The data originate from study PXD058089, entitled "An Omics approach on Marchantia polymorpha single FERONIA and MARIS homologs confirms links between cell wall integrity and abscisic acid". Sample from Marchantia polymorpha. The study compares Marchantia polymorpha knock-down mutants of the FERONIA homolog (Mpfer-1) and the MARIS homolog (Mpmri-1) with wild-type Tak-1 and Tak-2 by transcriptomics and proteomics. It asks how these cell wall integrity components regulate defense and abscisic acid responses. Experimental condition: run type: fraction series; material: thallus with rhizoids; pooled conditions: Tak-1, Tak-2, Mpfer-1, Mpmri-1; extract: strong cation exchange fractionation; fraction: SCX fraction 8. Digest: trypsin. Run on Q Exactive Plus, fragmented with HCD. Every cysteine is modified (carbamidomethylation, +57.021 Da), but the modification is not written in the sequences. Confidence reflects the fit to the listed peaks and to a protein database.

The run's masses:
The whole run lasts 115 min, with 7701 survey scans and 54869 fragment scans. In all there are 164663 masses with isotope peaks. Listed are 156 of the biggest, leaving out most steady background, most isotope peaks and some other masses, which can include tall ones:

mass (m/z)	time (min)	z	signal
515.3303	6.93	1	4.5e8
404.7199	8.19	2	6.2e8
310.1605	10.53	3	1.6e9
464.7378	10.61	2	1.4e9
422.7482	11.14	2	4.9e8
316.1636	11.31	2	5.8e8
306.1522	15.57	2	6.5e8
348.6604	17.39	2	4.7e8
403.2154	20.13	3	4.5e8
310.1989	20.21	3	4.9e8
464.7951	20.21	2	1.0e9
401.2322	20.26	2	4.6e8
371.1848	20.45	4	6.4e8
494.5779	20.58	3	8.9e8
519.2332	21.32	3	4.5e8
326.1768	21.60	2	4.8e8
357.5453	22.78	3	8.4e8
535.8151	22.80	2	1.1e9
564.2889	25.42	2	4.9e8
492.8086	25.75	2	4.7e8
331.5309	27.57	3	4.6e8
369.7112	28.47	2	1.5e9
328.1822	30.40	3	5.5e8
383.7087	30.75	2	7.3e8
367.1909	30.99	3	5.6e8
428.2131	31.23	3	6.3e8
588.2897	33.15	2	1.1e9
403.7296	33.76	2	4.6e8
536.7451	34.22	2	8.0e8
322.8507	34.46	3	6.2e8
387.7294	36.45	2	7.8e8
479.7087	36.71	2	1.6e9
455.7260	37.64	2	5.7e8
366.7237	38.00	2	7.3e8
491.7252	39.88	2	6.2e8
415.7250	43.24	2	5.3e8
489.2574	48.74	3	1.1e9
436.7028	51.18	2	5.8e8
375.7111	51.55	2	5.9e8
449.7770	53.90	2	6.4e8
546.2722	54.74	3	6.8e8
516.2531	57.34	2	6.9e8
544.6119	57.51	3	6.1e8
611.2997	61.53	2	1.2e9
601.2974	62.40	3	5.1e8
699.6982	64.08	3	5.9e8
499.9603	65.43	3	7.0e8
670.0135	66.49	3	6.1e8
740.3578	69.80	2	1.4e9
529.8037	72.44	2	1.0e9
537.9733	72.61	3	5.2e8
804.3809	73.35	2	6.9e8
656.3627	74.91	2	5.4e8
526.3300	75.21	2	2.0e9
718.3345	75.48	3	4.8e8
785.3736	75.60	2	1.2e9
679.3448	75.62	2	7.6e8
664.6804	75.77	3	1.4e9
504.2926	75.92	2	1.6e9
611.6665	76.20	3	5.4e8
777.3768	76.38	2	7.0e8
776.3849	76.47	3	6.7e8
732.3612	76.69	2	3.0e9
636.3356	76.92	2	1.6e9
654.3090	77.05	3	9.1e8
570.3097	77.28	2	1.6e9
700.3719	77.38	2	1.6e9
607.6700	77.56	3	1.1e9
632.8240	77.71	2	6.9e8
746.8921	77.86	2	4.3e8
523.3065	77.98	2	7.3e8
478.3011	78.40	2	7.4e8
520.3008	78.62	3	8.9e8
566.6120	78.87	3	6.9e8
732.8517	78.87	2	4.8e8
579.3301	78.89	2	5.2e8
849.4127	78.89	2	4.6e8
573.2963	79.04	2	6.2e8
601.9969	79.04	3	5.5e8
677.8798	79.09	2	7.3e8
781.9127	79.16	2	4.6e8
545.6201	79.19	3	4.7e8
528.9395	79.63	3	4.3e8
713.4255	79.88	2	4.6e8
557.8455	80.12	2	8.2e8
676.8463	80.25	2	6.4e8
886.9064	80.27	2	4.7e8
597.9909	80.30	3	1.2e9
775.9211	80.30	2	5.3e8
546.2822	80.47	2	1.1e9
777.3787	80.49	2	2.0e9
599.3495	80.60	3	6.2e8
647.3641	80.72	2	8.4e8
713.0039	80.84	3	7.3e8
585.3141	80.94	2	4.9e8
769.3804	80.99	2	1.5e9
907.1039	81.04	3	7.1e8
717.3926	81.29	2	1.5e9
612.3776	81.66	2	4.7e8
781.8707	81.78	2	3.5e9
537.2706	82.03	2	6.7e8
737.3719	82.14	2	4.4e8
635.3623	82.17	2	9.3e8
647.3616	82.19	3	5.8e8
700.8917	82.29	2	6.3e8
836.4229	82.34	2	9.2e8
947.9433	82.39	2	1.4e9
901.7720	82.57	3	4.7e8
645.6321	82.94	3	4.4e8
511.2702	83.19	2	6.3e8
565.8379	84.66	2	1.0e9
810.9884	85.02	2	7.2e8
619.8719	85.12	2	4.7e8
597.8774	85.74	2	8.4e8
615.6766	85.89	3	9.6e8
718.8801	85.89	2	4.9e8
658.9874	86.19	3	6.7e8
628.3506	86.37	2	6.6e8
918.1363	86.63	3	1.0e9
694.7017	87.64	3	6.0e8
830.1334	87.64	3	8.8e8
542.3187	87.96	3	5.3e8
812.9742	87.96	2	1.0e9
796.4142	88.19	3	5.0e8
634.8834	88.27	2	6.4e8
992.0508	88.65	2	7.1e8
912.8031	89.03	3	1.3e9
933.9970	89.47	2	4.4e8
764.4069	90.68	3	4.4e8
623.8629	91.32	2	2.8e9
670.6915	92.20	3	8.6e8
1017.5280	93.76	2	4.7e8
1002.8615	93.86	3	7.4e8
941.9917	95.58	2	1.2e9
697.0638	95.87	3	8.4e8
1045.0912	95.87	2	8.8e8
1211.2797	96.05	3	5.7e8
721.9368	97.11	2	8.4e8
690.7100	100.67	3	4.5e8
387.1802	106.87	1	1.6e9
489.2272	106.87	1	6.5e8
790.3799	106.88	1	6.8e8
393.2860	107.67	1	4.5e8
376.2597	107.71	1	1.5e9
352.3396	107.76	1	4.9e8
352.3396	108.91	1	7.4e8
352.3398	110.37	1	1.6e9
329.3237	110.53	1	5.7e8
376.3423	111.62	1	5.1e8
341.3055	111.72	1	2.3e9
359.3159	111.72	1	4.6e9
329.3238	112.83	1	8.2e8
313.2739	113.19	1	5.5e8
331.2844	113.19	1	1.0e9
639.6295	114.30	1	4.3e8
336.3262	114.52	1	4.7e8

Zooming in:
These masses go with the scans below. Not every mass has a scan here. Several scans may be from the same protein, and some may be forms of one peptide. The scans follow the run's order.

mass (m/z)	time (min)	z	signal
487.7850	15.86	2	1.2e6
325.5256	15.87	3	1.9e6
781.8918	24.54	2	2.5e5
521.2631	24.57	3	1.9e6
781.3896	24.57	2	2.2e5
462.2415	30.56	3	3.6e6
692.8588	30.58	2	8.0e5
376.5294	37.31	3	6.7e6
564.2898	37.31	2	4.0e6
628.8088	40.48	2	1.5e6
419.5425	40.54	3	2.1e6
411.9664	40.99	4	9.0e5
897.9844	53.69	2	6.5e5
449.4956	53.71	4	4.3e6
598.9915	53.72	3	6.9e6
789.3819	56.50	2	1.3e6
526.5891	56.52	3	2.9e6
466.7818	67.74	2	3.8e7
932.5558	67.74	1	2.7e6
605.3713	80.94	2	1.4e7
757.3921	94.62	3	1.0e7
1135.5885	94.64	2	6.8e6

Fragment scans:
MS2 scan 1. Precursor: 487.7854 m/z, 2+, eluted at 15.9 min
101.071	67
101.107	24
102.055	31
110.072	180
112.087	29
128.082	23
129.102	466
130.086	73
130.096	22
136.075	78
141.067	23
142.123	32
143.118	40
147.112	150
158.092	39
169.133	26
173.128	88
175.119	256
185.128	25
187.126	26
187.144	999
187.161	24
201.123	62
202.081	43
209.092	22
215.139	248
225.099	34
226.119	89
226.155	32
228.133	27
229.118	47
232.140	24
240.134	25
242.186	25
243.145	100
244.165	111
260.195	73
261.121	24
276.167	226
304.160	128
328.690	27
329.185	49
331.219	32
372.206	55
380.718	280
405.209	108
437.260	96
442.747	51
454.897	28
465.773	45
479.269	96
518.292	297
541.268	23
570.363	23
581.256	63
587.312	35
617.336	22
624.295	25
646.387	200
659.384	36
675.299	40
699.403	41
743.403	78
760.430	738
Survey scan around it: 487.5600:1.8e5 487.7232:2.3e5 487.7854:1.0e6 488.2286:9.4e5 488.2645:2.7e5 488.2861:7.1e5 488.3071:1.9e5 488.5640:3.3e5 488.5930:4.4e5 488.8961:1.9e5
Call: TINKLETR
Confidence: secure
Source protein: Cytochrome P450 (AXG93_3053s1070, A0A176WS65)
Fragment assignments:
101.107 → Imm-K
102.055 → Imm-E
112.087 → Imm-R-NH3
158.092 → y_1-NH3
175.119 → y_1
187.144 → a_2
215.139 → b_2
228.133 → internal-IN
242.186 → internal-KL
243.145 → internal-NK
276.167 → y_2
329.185 → b_3
372.206 → y_6-NH3++
380.718 → y_6++
405.209 → y_3
437.260 → y_7++
479.269 → precursor-NH3++
518.292 → y_4
570.363 → b_5
646.387 → y_5
699.403 → b_6
743.403 → y_6-NH3
760.430 → y_6

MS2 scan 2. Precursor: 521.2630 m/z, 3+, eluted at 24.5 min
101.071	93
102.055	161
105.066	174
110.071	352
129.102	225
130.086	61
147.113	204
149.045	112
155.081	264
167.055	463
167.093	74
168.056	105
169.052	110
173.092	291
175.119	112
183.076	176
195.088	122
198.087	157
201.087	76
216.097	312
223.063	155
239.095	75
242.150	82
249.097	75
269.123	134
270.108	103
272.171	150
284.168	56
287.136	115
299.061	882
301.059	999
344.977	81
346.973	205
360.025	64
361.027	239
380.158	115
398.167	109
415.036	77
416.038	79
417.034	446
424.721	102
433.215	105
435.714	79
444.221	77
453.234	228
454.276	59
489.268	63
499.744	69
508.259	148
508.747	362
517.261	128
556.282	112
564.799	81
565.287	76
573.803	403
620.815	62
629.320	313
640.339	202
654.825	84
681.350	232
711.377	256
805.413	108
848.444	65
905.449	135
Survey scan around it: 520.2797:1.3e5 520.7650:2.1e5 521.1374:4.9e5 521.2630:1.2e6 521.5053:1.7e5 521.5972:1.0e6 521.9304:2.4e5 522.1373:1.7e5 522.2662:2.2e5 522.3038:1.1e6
Call: EASQLQGHAGELGHK
Confidence: secure
Source protein: Uncharacterized protein (AXG93_2528s1140, A0A176WNV2)
Fragment assignments:
101.071 → Imm-Q
102.055 → a_1
110.071 → Imm-H
129.102 → y_1-H2O
130.086 → y_1-NH3
147.113 → y_1
173.092 → a_2
183.076 → b_2-H2O
201.087 → b_2
269.123 → internal-ASQ-H2O
270.108 → b_3-H2O
284.168 → y_2
287.136 → internal-ASQ
398.167 → b_4-H2O
424.721 → y_8++
453.234 → y_9++
454.276 → y_4
508.259 → y_10-H2O++
508.747 → y_10-NH3++
517.261 → y_10++
564.799 → y_11-H2O++
565.287 → y_11-NH3++
573.803 → y_11++
629.320 → y_12-NH3++
640.339 → y_6
681.350 → y_13++
711.377 → y_7
848.444 → y_8
905.449 → y_9

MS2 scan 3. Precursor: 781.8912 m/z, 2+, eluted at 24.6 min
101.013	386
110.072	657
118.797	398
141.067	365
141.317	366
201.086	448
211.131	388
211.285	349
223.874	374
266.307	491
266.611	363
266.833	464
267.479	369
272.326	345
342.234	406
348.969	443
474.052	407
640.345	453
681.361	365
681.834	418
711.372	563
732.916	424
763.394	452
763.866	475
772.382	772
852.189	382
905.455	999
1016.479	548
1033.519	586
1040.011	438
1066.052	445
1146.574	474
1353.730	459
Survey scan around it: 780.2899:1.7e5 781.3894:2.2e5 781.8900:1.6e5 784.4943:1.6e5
Call: EASQLQGHAGELGHK picked at isotope +1
Confidence: favoured
Source protein: Uncharacterized protein (AXG93_2528s1140, A0A176WNV2), if the peptide is right
Fragment assignments:
110.072 → Imm-H
201.086 → b_2
640.345 → y_6
681.361 → y_13++
711.372 → y_7
772.382 → precursor-H2O++
905.455 → y_9
1016.479 → y_10-NH3
1033.519 → y_10

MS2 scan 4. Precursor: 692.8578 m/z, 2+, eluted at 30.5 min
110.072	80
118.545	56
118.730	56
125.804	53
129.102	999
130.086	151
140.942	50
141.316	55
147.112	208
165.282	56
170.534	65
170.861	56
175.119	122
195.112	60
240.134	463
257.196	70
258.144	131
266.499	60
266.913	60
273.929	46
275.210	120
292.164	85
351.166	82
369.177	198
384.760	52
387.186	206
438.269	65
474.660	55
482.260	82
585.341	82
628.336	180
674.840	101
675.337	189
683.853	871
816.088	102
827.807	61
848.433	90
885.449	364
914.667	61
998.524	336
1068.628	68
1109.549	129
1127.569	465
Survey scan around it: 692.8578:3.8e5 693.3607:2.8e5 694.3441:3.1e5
Call: EKELGNEFYKK
Confidence: secure
Source protein: STI1 domain-containing protein (AXG93_2953s1090, A0A176WLB3)
Fragment assignments:
129.102 → y_1-H2O
130.086 → y_1-NH3
147.112 → y_1
240.134 → b_2-H2O
257.196 → y_2-H2O
258.144 → b_2
275.210 → y_2
292.164 → internal-YK
369.177 → b_3-H2O
387.186 → b_3
438.269 → y_3
482.260 → b_4-H2O
585.341 → y_4
628.336 → y_10++
683.853 → precursor-H2O++
885.449 → y_7
998.524 → y_8
1109.549 → y_9-H2O
1127.569 → y_9

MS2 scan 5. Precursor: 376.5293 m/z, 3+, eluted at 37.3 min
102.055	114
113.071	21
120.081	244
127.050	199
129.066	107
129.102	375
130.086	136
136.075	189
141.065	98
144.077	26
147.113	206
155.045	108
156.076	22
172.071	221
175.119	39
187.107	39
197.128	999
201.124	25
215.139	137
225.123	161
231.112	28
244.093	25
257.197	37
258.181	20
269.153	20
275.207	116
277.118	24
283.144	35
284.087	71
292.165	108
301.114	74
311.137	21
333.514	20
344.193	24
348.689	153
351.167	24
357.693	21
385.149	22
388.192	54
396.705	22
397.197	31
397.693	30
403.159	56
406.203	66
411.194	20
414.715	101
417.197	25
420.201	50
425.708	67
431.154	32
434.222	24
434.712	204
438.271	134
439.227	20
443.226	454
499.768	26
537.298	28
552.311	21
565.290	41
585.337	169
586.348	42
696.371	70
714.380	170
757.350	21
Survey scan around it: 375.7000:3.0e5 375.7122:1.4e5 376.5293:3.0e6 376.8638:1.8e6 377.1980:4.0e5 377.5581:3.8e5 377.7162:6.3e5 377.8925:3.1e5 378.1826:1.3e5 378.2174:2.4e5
Against scan 4, the neutral mass is about 257.13 Da lighter. Shared peaks include scan 4's y_1, y_2, y_3 and y_4. Shifted by that mass, divided by the ion's charge: that scan's y_10++ to 499.768 (y_8++ here).
Call: ELGNEFYKK
Confidence: secure
Source protein: STI1 domain-containing protein (AXG93_2953s1090, A0A176WLB3)
Fragment assignments:
102.055 → a_1
120.081 → Imm-F
129.102 → y_1-H2O
130.086 → y_1-NH3
136.075 → Imm-Y
144.077 → internal-GN-CO
147.113 → y_1
172.071 → internal-GN
215.139 → a_2
225.123 → b_2-H2O
244.093 → internal-NE
257.197 → y_2-H2O
258.181 → y_2-NH3
275.207 → y_2
277.118 → internal-EF
283.144 → internal-FY-CO
292.165 → internal-YK
301.114 → internal-GNE
311.137 → internal-FY
333.514 → y_8+++
348.689 → y_5-H2O++
357.693 → y_5++
406.203 → y_6-NH3++
414.715 → y_6++
434.222 → y_7-H2O++
434.712 → y_7-NH3++
438.271 → y_3
443.226 → y_7++
499.768 → y_8++
585.337 → y_4
696.371 → y_5-H2O
714.380 → y_5

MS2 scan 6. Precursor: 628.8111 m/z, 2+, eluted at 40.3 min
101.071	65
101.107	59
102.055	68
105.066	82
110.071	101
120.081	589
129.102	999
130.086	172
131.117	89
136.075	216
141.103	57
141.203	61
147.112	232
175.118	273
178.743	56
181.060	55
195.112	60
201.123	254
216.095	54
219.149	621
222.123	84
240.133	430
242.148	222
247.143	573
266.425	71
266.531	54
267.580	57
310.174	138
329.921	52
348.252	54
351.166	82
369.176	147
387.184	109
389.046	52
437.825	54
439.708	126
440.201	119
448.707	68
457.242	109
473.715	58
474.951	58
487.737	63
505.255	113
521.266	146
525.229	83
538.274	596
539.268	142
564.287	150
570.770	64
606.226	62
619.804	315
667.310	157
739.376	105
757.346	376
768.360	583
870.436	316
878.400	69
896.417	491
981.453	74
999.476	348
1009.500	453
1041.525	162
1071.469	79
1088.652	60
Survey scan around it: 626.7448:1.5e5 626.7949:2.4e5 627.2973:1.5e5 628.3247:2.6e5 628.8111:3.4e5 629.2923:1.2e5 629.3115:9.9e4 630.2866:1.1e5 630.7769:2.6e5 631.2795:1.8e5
Compared with scan 4, the neutral mass is about 128.09 Da lighter. The peaks in common include scan 4's b_3 and y_1. Shifted by that mass: that scan's y_3 to 310.174 (y_2 here), y_4 to 457.242 (y_3 here), y_7 to 757.346 (y_6 here), y_8 to 870.436 (y_7 here), y_9 to 999.476 (y_8 here).
Call: EKELGNEFYK
Confidence: secure
Source protein: STI1 domain-containing protein (AXG93_2953s1090, A0A176WLB3)
Fragment assignments:
101.107 → Imm-K
102.055 → a_1
120.081 → Imm-F
129.102 → y_1-H2O
130.086 → y_1-NH3
136.075 → Imm-Y
147.112 → y_1
240.133 → b_2-H2O
310.174 → y_2
369.176 → b_3-H2O
387.184 → b_3
457.242 → y_3
564.287 → y_9++
619.804 → precursor-H2O++
757.346 → y_6
870.436 → y_7
981.453 → y_8-H2O
999.476 → y_8
Likely co-fragmented peptide: FVIQTEPHER (2+), giving y_1 175.118, b_2 247.143, y_4 538.274, y_5 667.310, y_6 768.360, y_7 896.417, y_8 1009.500

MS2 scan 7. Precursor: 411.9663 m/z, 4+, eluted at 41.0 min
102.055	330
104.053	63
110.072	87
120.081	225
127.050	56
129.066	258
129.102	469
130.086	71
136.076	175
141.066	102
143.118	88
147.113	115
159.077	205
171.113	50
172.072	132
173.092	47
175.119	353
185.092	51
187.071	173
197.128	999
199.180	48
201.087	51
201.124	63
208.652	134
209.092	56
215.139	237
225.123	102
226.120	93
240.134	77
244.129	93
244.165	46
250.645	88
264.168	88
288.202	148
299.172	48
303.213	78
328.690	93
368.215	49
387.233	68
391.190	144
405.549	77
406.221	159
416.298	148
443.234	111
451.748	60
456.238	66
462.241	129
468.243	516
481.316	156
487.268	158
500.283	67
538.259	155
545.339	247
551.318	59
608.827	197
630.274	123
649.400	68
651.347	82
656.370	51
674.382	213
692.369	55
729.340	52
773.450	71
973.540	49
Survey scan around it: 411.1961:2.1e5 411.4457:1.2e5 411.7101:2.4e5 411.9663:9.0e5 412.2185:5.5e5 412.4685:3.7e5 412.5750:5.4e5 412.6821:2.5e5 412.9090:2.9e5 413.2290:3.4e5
Call: EIGEDKAEVEELKR
Confidence: secure
Source protein: Uncharacterized protein (AXG93_2528s1140, A0A176WNV2)
Fragment assignments:
102.055 → a_1
175.119 → y_1
208.652 → y_3++
215.139 → a_2
225.123 → b_2-H2O
264.168 → y_4-H2O++
303.213 → y_2
328.690 → y_5-H2O++
387.233 → y_6++
406.221 → y_10+++
416.298 → y_3
443.234 → y_7-NH3++
451.748 → y_7++
468.243 → y_12+++
487.268 → y_8++
545.339 → y_4
551.318 → y_9++
608.827 → y_10++
656.370 → y_5-H2O
674.382 → y_5
773.450 → y_6
973.540 → y_8

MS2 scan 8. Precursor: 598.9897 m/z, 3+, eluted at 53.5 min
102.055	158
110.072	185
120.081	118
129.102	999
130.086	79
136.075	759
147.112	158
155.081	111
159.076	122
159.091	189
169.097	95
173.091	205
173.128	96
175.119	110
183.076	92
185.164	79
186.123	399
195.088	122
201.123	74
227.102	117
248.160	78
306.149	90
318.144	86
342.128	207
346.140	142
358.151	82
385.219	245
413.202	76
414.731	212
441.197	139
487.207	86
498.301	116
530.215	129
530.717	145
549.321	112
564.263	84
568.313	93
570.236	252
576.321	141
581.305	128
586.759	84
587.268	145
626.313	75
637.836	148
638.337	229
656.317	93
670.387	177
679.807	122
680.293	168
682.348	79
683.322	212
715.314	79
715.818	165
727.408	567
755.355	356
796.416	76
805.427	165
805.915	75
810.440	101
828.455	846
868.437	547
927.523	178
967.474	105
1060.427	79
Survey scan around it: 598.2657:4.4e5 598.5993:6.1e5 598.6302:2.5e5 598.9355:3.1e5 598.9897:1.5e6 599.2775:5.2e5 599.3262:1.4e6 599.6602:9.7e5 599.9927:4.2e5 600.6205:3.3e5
Call: GKPEDVELVTGATIHTK
Confidence: secure
Source protein: Cytochrome P450 (AXG93_3053s1070, A0A176WS65)
Fragment assignments:
102.055 → Imm-E
110.072 → Imm-H
129.102 → y_1-H2O
130.086 → y_1-NH3
147.112 → y_1
155.081 → internal-AT-H2O
159.076 → internal-TG
169.097 → b_2-NH3
173.091 → internal-AT
173.128 → internal-VT-CO
186.123 → b_2
201.123 → internal-VT
227.102 → internal-PE
248.160 → y_2
342.128 → internal-PED
385.219 → y_3
414.731 → y_8++
441.197 → internal-PEDV
498.301 → y_4
570.236 → internal-PEDVE
576.321 → y_11-H2O++
626.313 → b_6
670.387 → y_6
683.322 → internal-PEDVEL
727.408 → y_7
755.355 → b_7
796.416 → y_15-H2O++
805.427 → y_15++
810.440 → y_8-H2O
828.455 → y_8
868.437 → b_8
927.523 → y_9

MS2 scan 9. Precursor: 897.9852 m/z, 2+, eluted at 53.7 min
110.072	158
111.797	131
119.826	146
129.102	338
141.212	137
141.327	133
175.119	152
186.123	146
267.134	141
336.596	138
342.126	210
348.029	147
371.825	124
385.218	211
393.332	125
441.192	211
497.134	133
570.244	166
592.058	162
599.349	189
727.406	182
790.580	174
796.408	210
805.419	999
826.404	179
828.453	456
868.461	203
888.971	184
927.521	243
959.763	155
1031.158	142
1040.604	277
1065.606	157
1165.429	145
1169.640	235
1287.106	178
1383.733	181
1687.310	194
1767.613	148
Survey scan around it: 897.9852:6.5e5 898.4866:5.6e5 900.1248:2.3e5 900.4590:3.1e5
The same neutral mass as scan 8, at another charge and at about the same time. Shared peaks include scan 8's b_2, y_3, y_7, y_8, y_9 and y_15++.
Call: GKPEDVELVTGATIHTK
Confidence: secure
Source protein: Cytochrome P450 (AXG93_3053s1070, A0A176WS65)
Fragment assignments:
110.072 → Imm-H
129.102 → y_1-H2O
186.123 → b_2
342.126 → internal-PED
385.218 → y_3
441.192 → internal-PEDV
599.349 → y_5
727.406 → y_7
796.408 → y_15-H2O++
805.419 → y_15++
828.453 → y_8
888.971 → precursor-H2O++
927.521 → y_9
1040.604 → y_10
1169.640 → y_11
1383.733 → y_13

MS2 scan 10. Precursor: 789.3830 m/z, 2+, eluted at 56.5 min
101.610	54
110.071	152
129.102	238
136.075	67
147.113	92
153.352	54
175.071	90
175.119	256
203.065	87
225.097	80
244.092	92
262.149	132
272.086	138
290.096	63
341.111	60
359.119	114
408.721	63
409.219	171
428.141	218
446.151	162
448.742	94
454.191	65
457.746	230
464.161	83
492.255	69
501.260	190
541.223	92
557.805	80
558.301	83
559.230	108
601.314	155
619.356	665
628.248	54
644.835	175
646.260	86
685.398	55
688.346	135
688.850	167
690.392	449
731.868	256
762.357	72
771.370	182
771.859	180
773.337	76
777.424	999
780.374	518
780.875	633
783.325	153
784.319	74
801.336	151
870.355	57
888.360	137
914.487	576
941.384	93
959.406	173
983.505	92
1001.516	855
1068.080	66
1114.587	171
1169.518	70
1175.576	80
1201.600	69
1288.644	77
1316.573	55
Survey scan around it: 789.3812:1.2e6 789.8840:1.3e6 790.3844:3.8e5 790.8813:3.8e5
Call: DSSSSLSHSAPIFSR
Confidence: secure
Source protein: C3H1-type domain-containing protein (AXG93_1112s1200, A0A176WBT3)
Fragment assignments:
110.071 → Imm-H
175.071 → a_2
175.119 → y_1
203.065 → b_2
225.097 → internal-SH
262.149 → y_2
272.086 → b_3-H2O
290.096 → b_3
359.119 → b_4-H2O
409.219 → y_3
446.151 → b_5-H2O
448.742 → y_8-H2O++
457.746 → y_8++
464.161 → b_5
492.255 → y_9-H2O++
501.260 → y_9++
557.805 → y_10++
558.301 → y_10++ M+1
559.230 → b_6-H2O
601.314 → y_11++
619.356 → y_5
644.835 → y_12++
646.260 → b_7-H2O
688.346 → y_13++
688.850 → y_13++ M+1
690.392 → y_6
731.868 → y_14++
773.337 → a_8
777.424 → y_7
780.374 → precursor-H2O++
780.875 → precursor-NH3++
783.325 → b_8-H2O
801.336 → b_8
870.355 → b_9-H2O
888.360 → b_9
914.487 → y_8
941.384 → b_10-H2O
959.406 → b_10
983.505 → y_9-H2O
1001.516 → y_9
1114.587 → y_10
1288.644 → y_12

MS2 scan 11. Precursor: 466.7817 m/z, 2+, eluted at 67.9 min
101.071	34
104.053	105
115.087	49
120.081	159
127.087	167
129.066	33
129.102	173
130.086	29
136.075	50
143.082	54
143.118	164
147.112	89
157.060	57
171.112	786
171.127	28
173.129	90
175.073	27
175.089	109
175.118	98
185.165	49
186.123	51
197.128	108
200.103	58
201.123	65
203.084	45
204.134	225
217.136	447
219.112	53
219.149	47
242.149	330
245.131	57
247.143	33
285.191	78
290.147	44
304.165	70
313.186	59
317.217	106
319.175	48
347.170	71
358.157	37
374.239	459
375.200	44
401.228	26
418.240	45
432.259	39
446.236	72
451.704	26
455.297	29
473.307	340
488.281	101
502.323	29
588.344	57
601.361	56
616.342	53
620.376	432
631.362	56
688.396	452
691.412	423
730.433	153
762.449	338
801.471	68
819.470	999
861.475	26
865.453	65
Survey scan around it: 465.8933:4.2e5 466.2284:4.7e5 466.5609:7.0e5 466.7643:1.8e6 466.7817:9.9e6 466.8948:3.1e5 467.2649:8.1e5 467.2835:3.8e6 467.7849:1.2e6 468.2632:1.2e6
Call: LGAAFVGLGK
Confidence: secure
Source protein: STI1 domain-containing protein (AXG93_2953s1090, A0A176WLB3)
Fragment assignments:
101.071 → internal-GA-CO
115.087 → internal-AA-CO
120.081 → Imm-F
129.066 → internal-GA
129.102 → y_1-H2O
130.086 → y_1-NH3
143.082 → internal-AA
143.118 → a_2
147.112 → y_1
171.112 → b_2
186.123 → y_2-H2O
200.103 → internal-GAA
204.134 → y_2
219.112 → internal-AF
219.149 → internal-FV-CO
242.149 → b_3
247.143 → internal-FV
285.191 → a_4
290.147 → internal-AAF
304.165 → internal-FVG
313.186 → b_4
317.217 → y_3
347.170 → internal-GAAF
374.239 → y_4
375.200 → internal-AFVG
473.307 → y_5
616.342 → b_7
620.376 → y_6
691.412 → y_7
762.449 → y_8
819.470 → y_9
Likely co-fragmented peptide: AMVEELLK (2+), giving b_2 203.084, y_4 502.323, y_5 631.362, y_6 730.433, y_7 861.475

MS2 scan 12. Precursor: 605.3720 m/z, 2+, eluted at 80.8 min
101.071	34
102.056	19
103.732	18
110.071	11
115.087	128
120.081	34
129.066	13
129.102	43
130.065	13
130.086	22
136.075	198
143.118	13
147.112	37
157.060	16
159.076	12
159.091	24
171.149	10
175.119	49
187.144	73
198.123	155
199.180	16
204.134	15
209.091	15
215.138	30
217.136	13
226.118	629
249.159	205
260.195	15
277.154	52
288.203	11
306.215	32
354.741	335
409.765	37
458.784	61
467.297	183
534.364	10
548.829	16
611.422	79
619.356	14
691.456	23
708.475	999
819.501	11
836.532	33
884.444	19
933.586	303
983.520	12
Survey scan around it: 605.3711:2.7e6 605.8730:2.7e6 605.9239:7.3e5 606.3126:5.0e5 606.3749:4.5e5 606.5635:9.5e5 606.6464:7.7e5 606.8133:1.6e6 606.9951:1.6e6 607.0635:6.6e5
Call: LYPQPPLLIR
Confidence: secure
Source protein: Cytochrome P450 (AXG93_3053s1070, A0A176WS65)
Fragment assignments:
101.071 → Imm-Q
136.075 → Imm-Y
175.119 → y_1
198.123 → internal-PQ-CO
226.118 → internal-PQ
249.159 → a_2
277.154 → b_2
288.203 → y_2
306.215 → y_5++
354.741 → y_6++
458.784 → y_8-NH3++
467.297 → y_8++
534.364 → internal-PPLLI
548.829 → y_9++
611.422 → y_5
708.475 → y_6
819.501 → y_7-NH3
836.532 → y_7
933.586 → y_8

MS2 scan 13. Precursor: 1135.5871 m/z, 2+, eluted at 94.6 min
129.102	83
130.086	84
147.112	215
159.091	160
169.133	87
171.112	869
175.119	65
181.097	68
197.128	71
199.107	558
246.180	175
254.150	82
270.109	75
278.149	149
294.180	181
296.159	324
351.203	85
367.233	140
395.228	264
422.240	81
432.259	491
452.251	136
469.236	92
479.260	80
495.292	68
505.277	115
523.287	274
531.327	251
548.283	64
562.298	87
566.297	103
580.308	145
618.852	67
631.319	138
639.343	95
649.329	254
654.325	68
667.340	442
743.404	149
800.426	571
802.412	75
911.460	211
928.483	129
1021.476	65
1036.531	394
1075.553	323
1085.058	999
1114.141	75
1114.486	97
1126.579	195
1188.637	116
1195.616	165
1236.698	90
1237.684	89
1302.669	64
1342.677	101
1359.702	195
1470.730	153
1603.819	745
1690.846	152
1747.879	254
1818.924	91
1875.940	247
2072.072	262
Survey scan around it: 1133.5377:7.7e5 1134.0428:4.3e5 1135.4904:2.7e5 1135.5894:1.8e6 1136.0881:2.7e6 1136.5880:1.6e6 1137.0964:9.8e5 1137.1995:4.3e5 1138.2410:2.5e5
Call: TPPVGAGSPFGNIFQGPDVWVK
Confidence: secure
Source protein: STI1 domain-containing protein (AXG93_2953s1090, A0A176WLB3)
Fragment assignments:
129.102 → y_1-H2O
130.086 → y_1-NH3
147.112 → y_1
159.091 → Imm-W
169.133 → internal-PV-CO
171.112 → a_2
181.097 → b_2-H2O
197.128 → internal-PV
199.107 → b_2
246.180 → y_2
254.150 → internal-PVG
270.109 → internal-GPD
278.149 → b_3-H2O
294.180 → internal-PPV
296.159 → b_3
351.203 → internal-PPVG
367.233 → a_4
395.228 → b_4
422.240 → internal-PPVGA
432.259 → y_3
452.251 → b_5
469.236 → internal-PVGAGS
479.260 → internal-PPVGAG
495.292 → a_6
505.277 → b_6-H2O
523.287 → b_6
531.327 → y_4
562.298 → b_7-H2O
580.308 → b_7
639.343 → a_8
649.329 → b_8-H2O
667.340 → b_8
743.404 → y_6
800.426 → y_7
802.412 → y_14++
911.460 → b_10
928.483 → y_8
1036.531 → y_20++
1075.553 → y_9
1085.058 → y_21++
1126.579 → precursor-H2O++
1188.637 → y_10
1195.616 → b_13
1302.669 → y_11
1342.677 → b_14
1359.702 → y_12
1470.730 → b_15
1603.819 → y_14
1690.846 → y_15
1747.879 → y_16
1818.924 → y_17
1875.940 → y_18
2072.072 → y_20

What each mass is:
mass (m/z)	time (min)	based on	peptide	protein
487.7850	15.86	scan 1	TINKLETR	Cytochrome P450 (A0A176WS65)
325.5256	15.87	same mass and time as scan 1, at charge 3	TINKLETR	Cytochrome P450 (A0A176WS65)
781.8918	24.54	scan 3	EASQLQGHAGELGHK picked at isotope +1 (uncertain)	Uncharacterized protein (A0A176WNV2), if the peptide is right
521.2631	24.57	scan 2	EASQLQGHAGELGHK	Uncharacterized protein (A0A176WNV2)
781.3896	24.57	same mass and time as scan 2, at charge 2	EASQLQGHAGELGHK	Uncharacterized protein (A0A176WNV2)
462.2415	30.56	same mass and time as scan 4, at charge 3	EKELGNEFYKK	STI1 domain-containing protein (A0A176WLB3)
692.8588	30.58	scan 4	EKELGNEFYKK	STI1 domain-containing protein (A0A176WLB3)
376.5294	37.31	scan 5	ELGNEFYKK	STI1 domain-containing protein (A0A176WLB3)
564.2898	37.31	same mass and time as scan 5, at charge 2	ELGNEFYKK	STI1 domain-containing protein (A0A176WLB3)
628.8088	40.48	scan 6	EKELGNEFYK	STI1 domain-containing protein (A0A176WLB3)
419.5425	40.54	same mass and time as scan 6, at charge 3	EKELGNEFYK	STI1 domain-containing protein (A0A176WLB3)
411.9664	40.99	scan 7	EIGEDKAEVEELKR	Uncharacterized protein (A0A176WNV2)
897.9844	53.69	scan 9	GKPEDVELVTGATIHTK	Cytochrome P450 (A0A176WS65)
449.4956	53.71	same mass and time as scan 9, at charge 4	GKPEDVELVTGATIHTK	Cytochrome P450 (A0A176WS65)
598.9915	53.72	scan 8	GKPEDVELVTGATIHTK	Cytochrome P450 (A0A176WS65)
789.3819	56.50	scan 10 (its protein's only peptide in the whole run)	DSSSSLSHSAPIFSR	C3H1-type domain-containing protein (A0A176WBT3) (rests on one peptide)
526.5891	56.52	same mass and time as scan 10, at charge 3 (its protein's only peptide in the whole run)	DSSSSLSHSAPIFSR	C3H1-type domain-containing protein (A0A176WBT3) (rests on one peptide)
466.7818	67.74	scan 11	LGAAFVGLGK	STI1 domain-containing protein (A0A176WLB3)
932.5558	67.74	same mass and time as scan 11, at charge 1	LGAAFVGLGK	STI1 domain-containing protein (A0A176WLB3)
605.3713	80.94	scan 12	LYPQPPLLIR	Cytochrome P450 (A0A176WS65)
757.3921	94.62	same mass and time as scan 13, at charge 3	TPPVGAGSPFGNIFQGPDVWVK	STI1 domain-containing protein (A0A176WLB3)
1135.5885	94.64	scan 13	TPPVGAGSPFGNIFQGPDVWVK	STI1 domain-containing protein (A0A176WLB3)

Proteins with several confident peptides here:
- Scans 1, 8, 9 and 12: 3 peptides of Cytochrome P450 (AXG93_3053s1070, A0A176WS65). These scans cover residues 203-210, 423-432 and 555-571 of its 597 residues.
- Scans 2 and 7: 2 peptides of Uncharacterized protein (AXG93_2528s1140, A0A176WNV2). These scans cover residues 420-433 and 572-586 of its 900 residues. Scan 3 may belong here too.
- Scans 4, 5, 6, 11 and 13: 5 peptides of STI1 domain-containing protein (AXG93_2953s1090, A0A176WLB3). These scans cover residues 216-225, 263-284 and 402-412 of its 735 residues.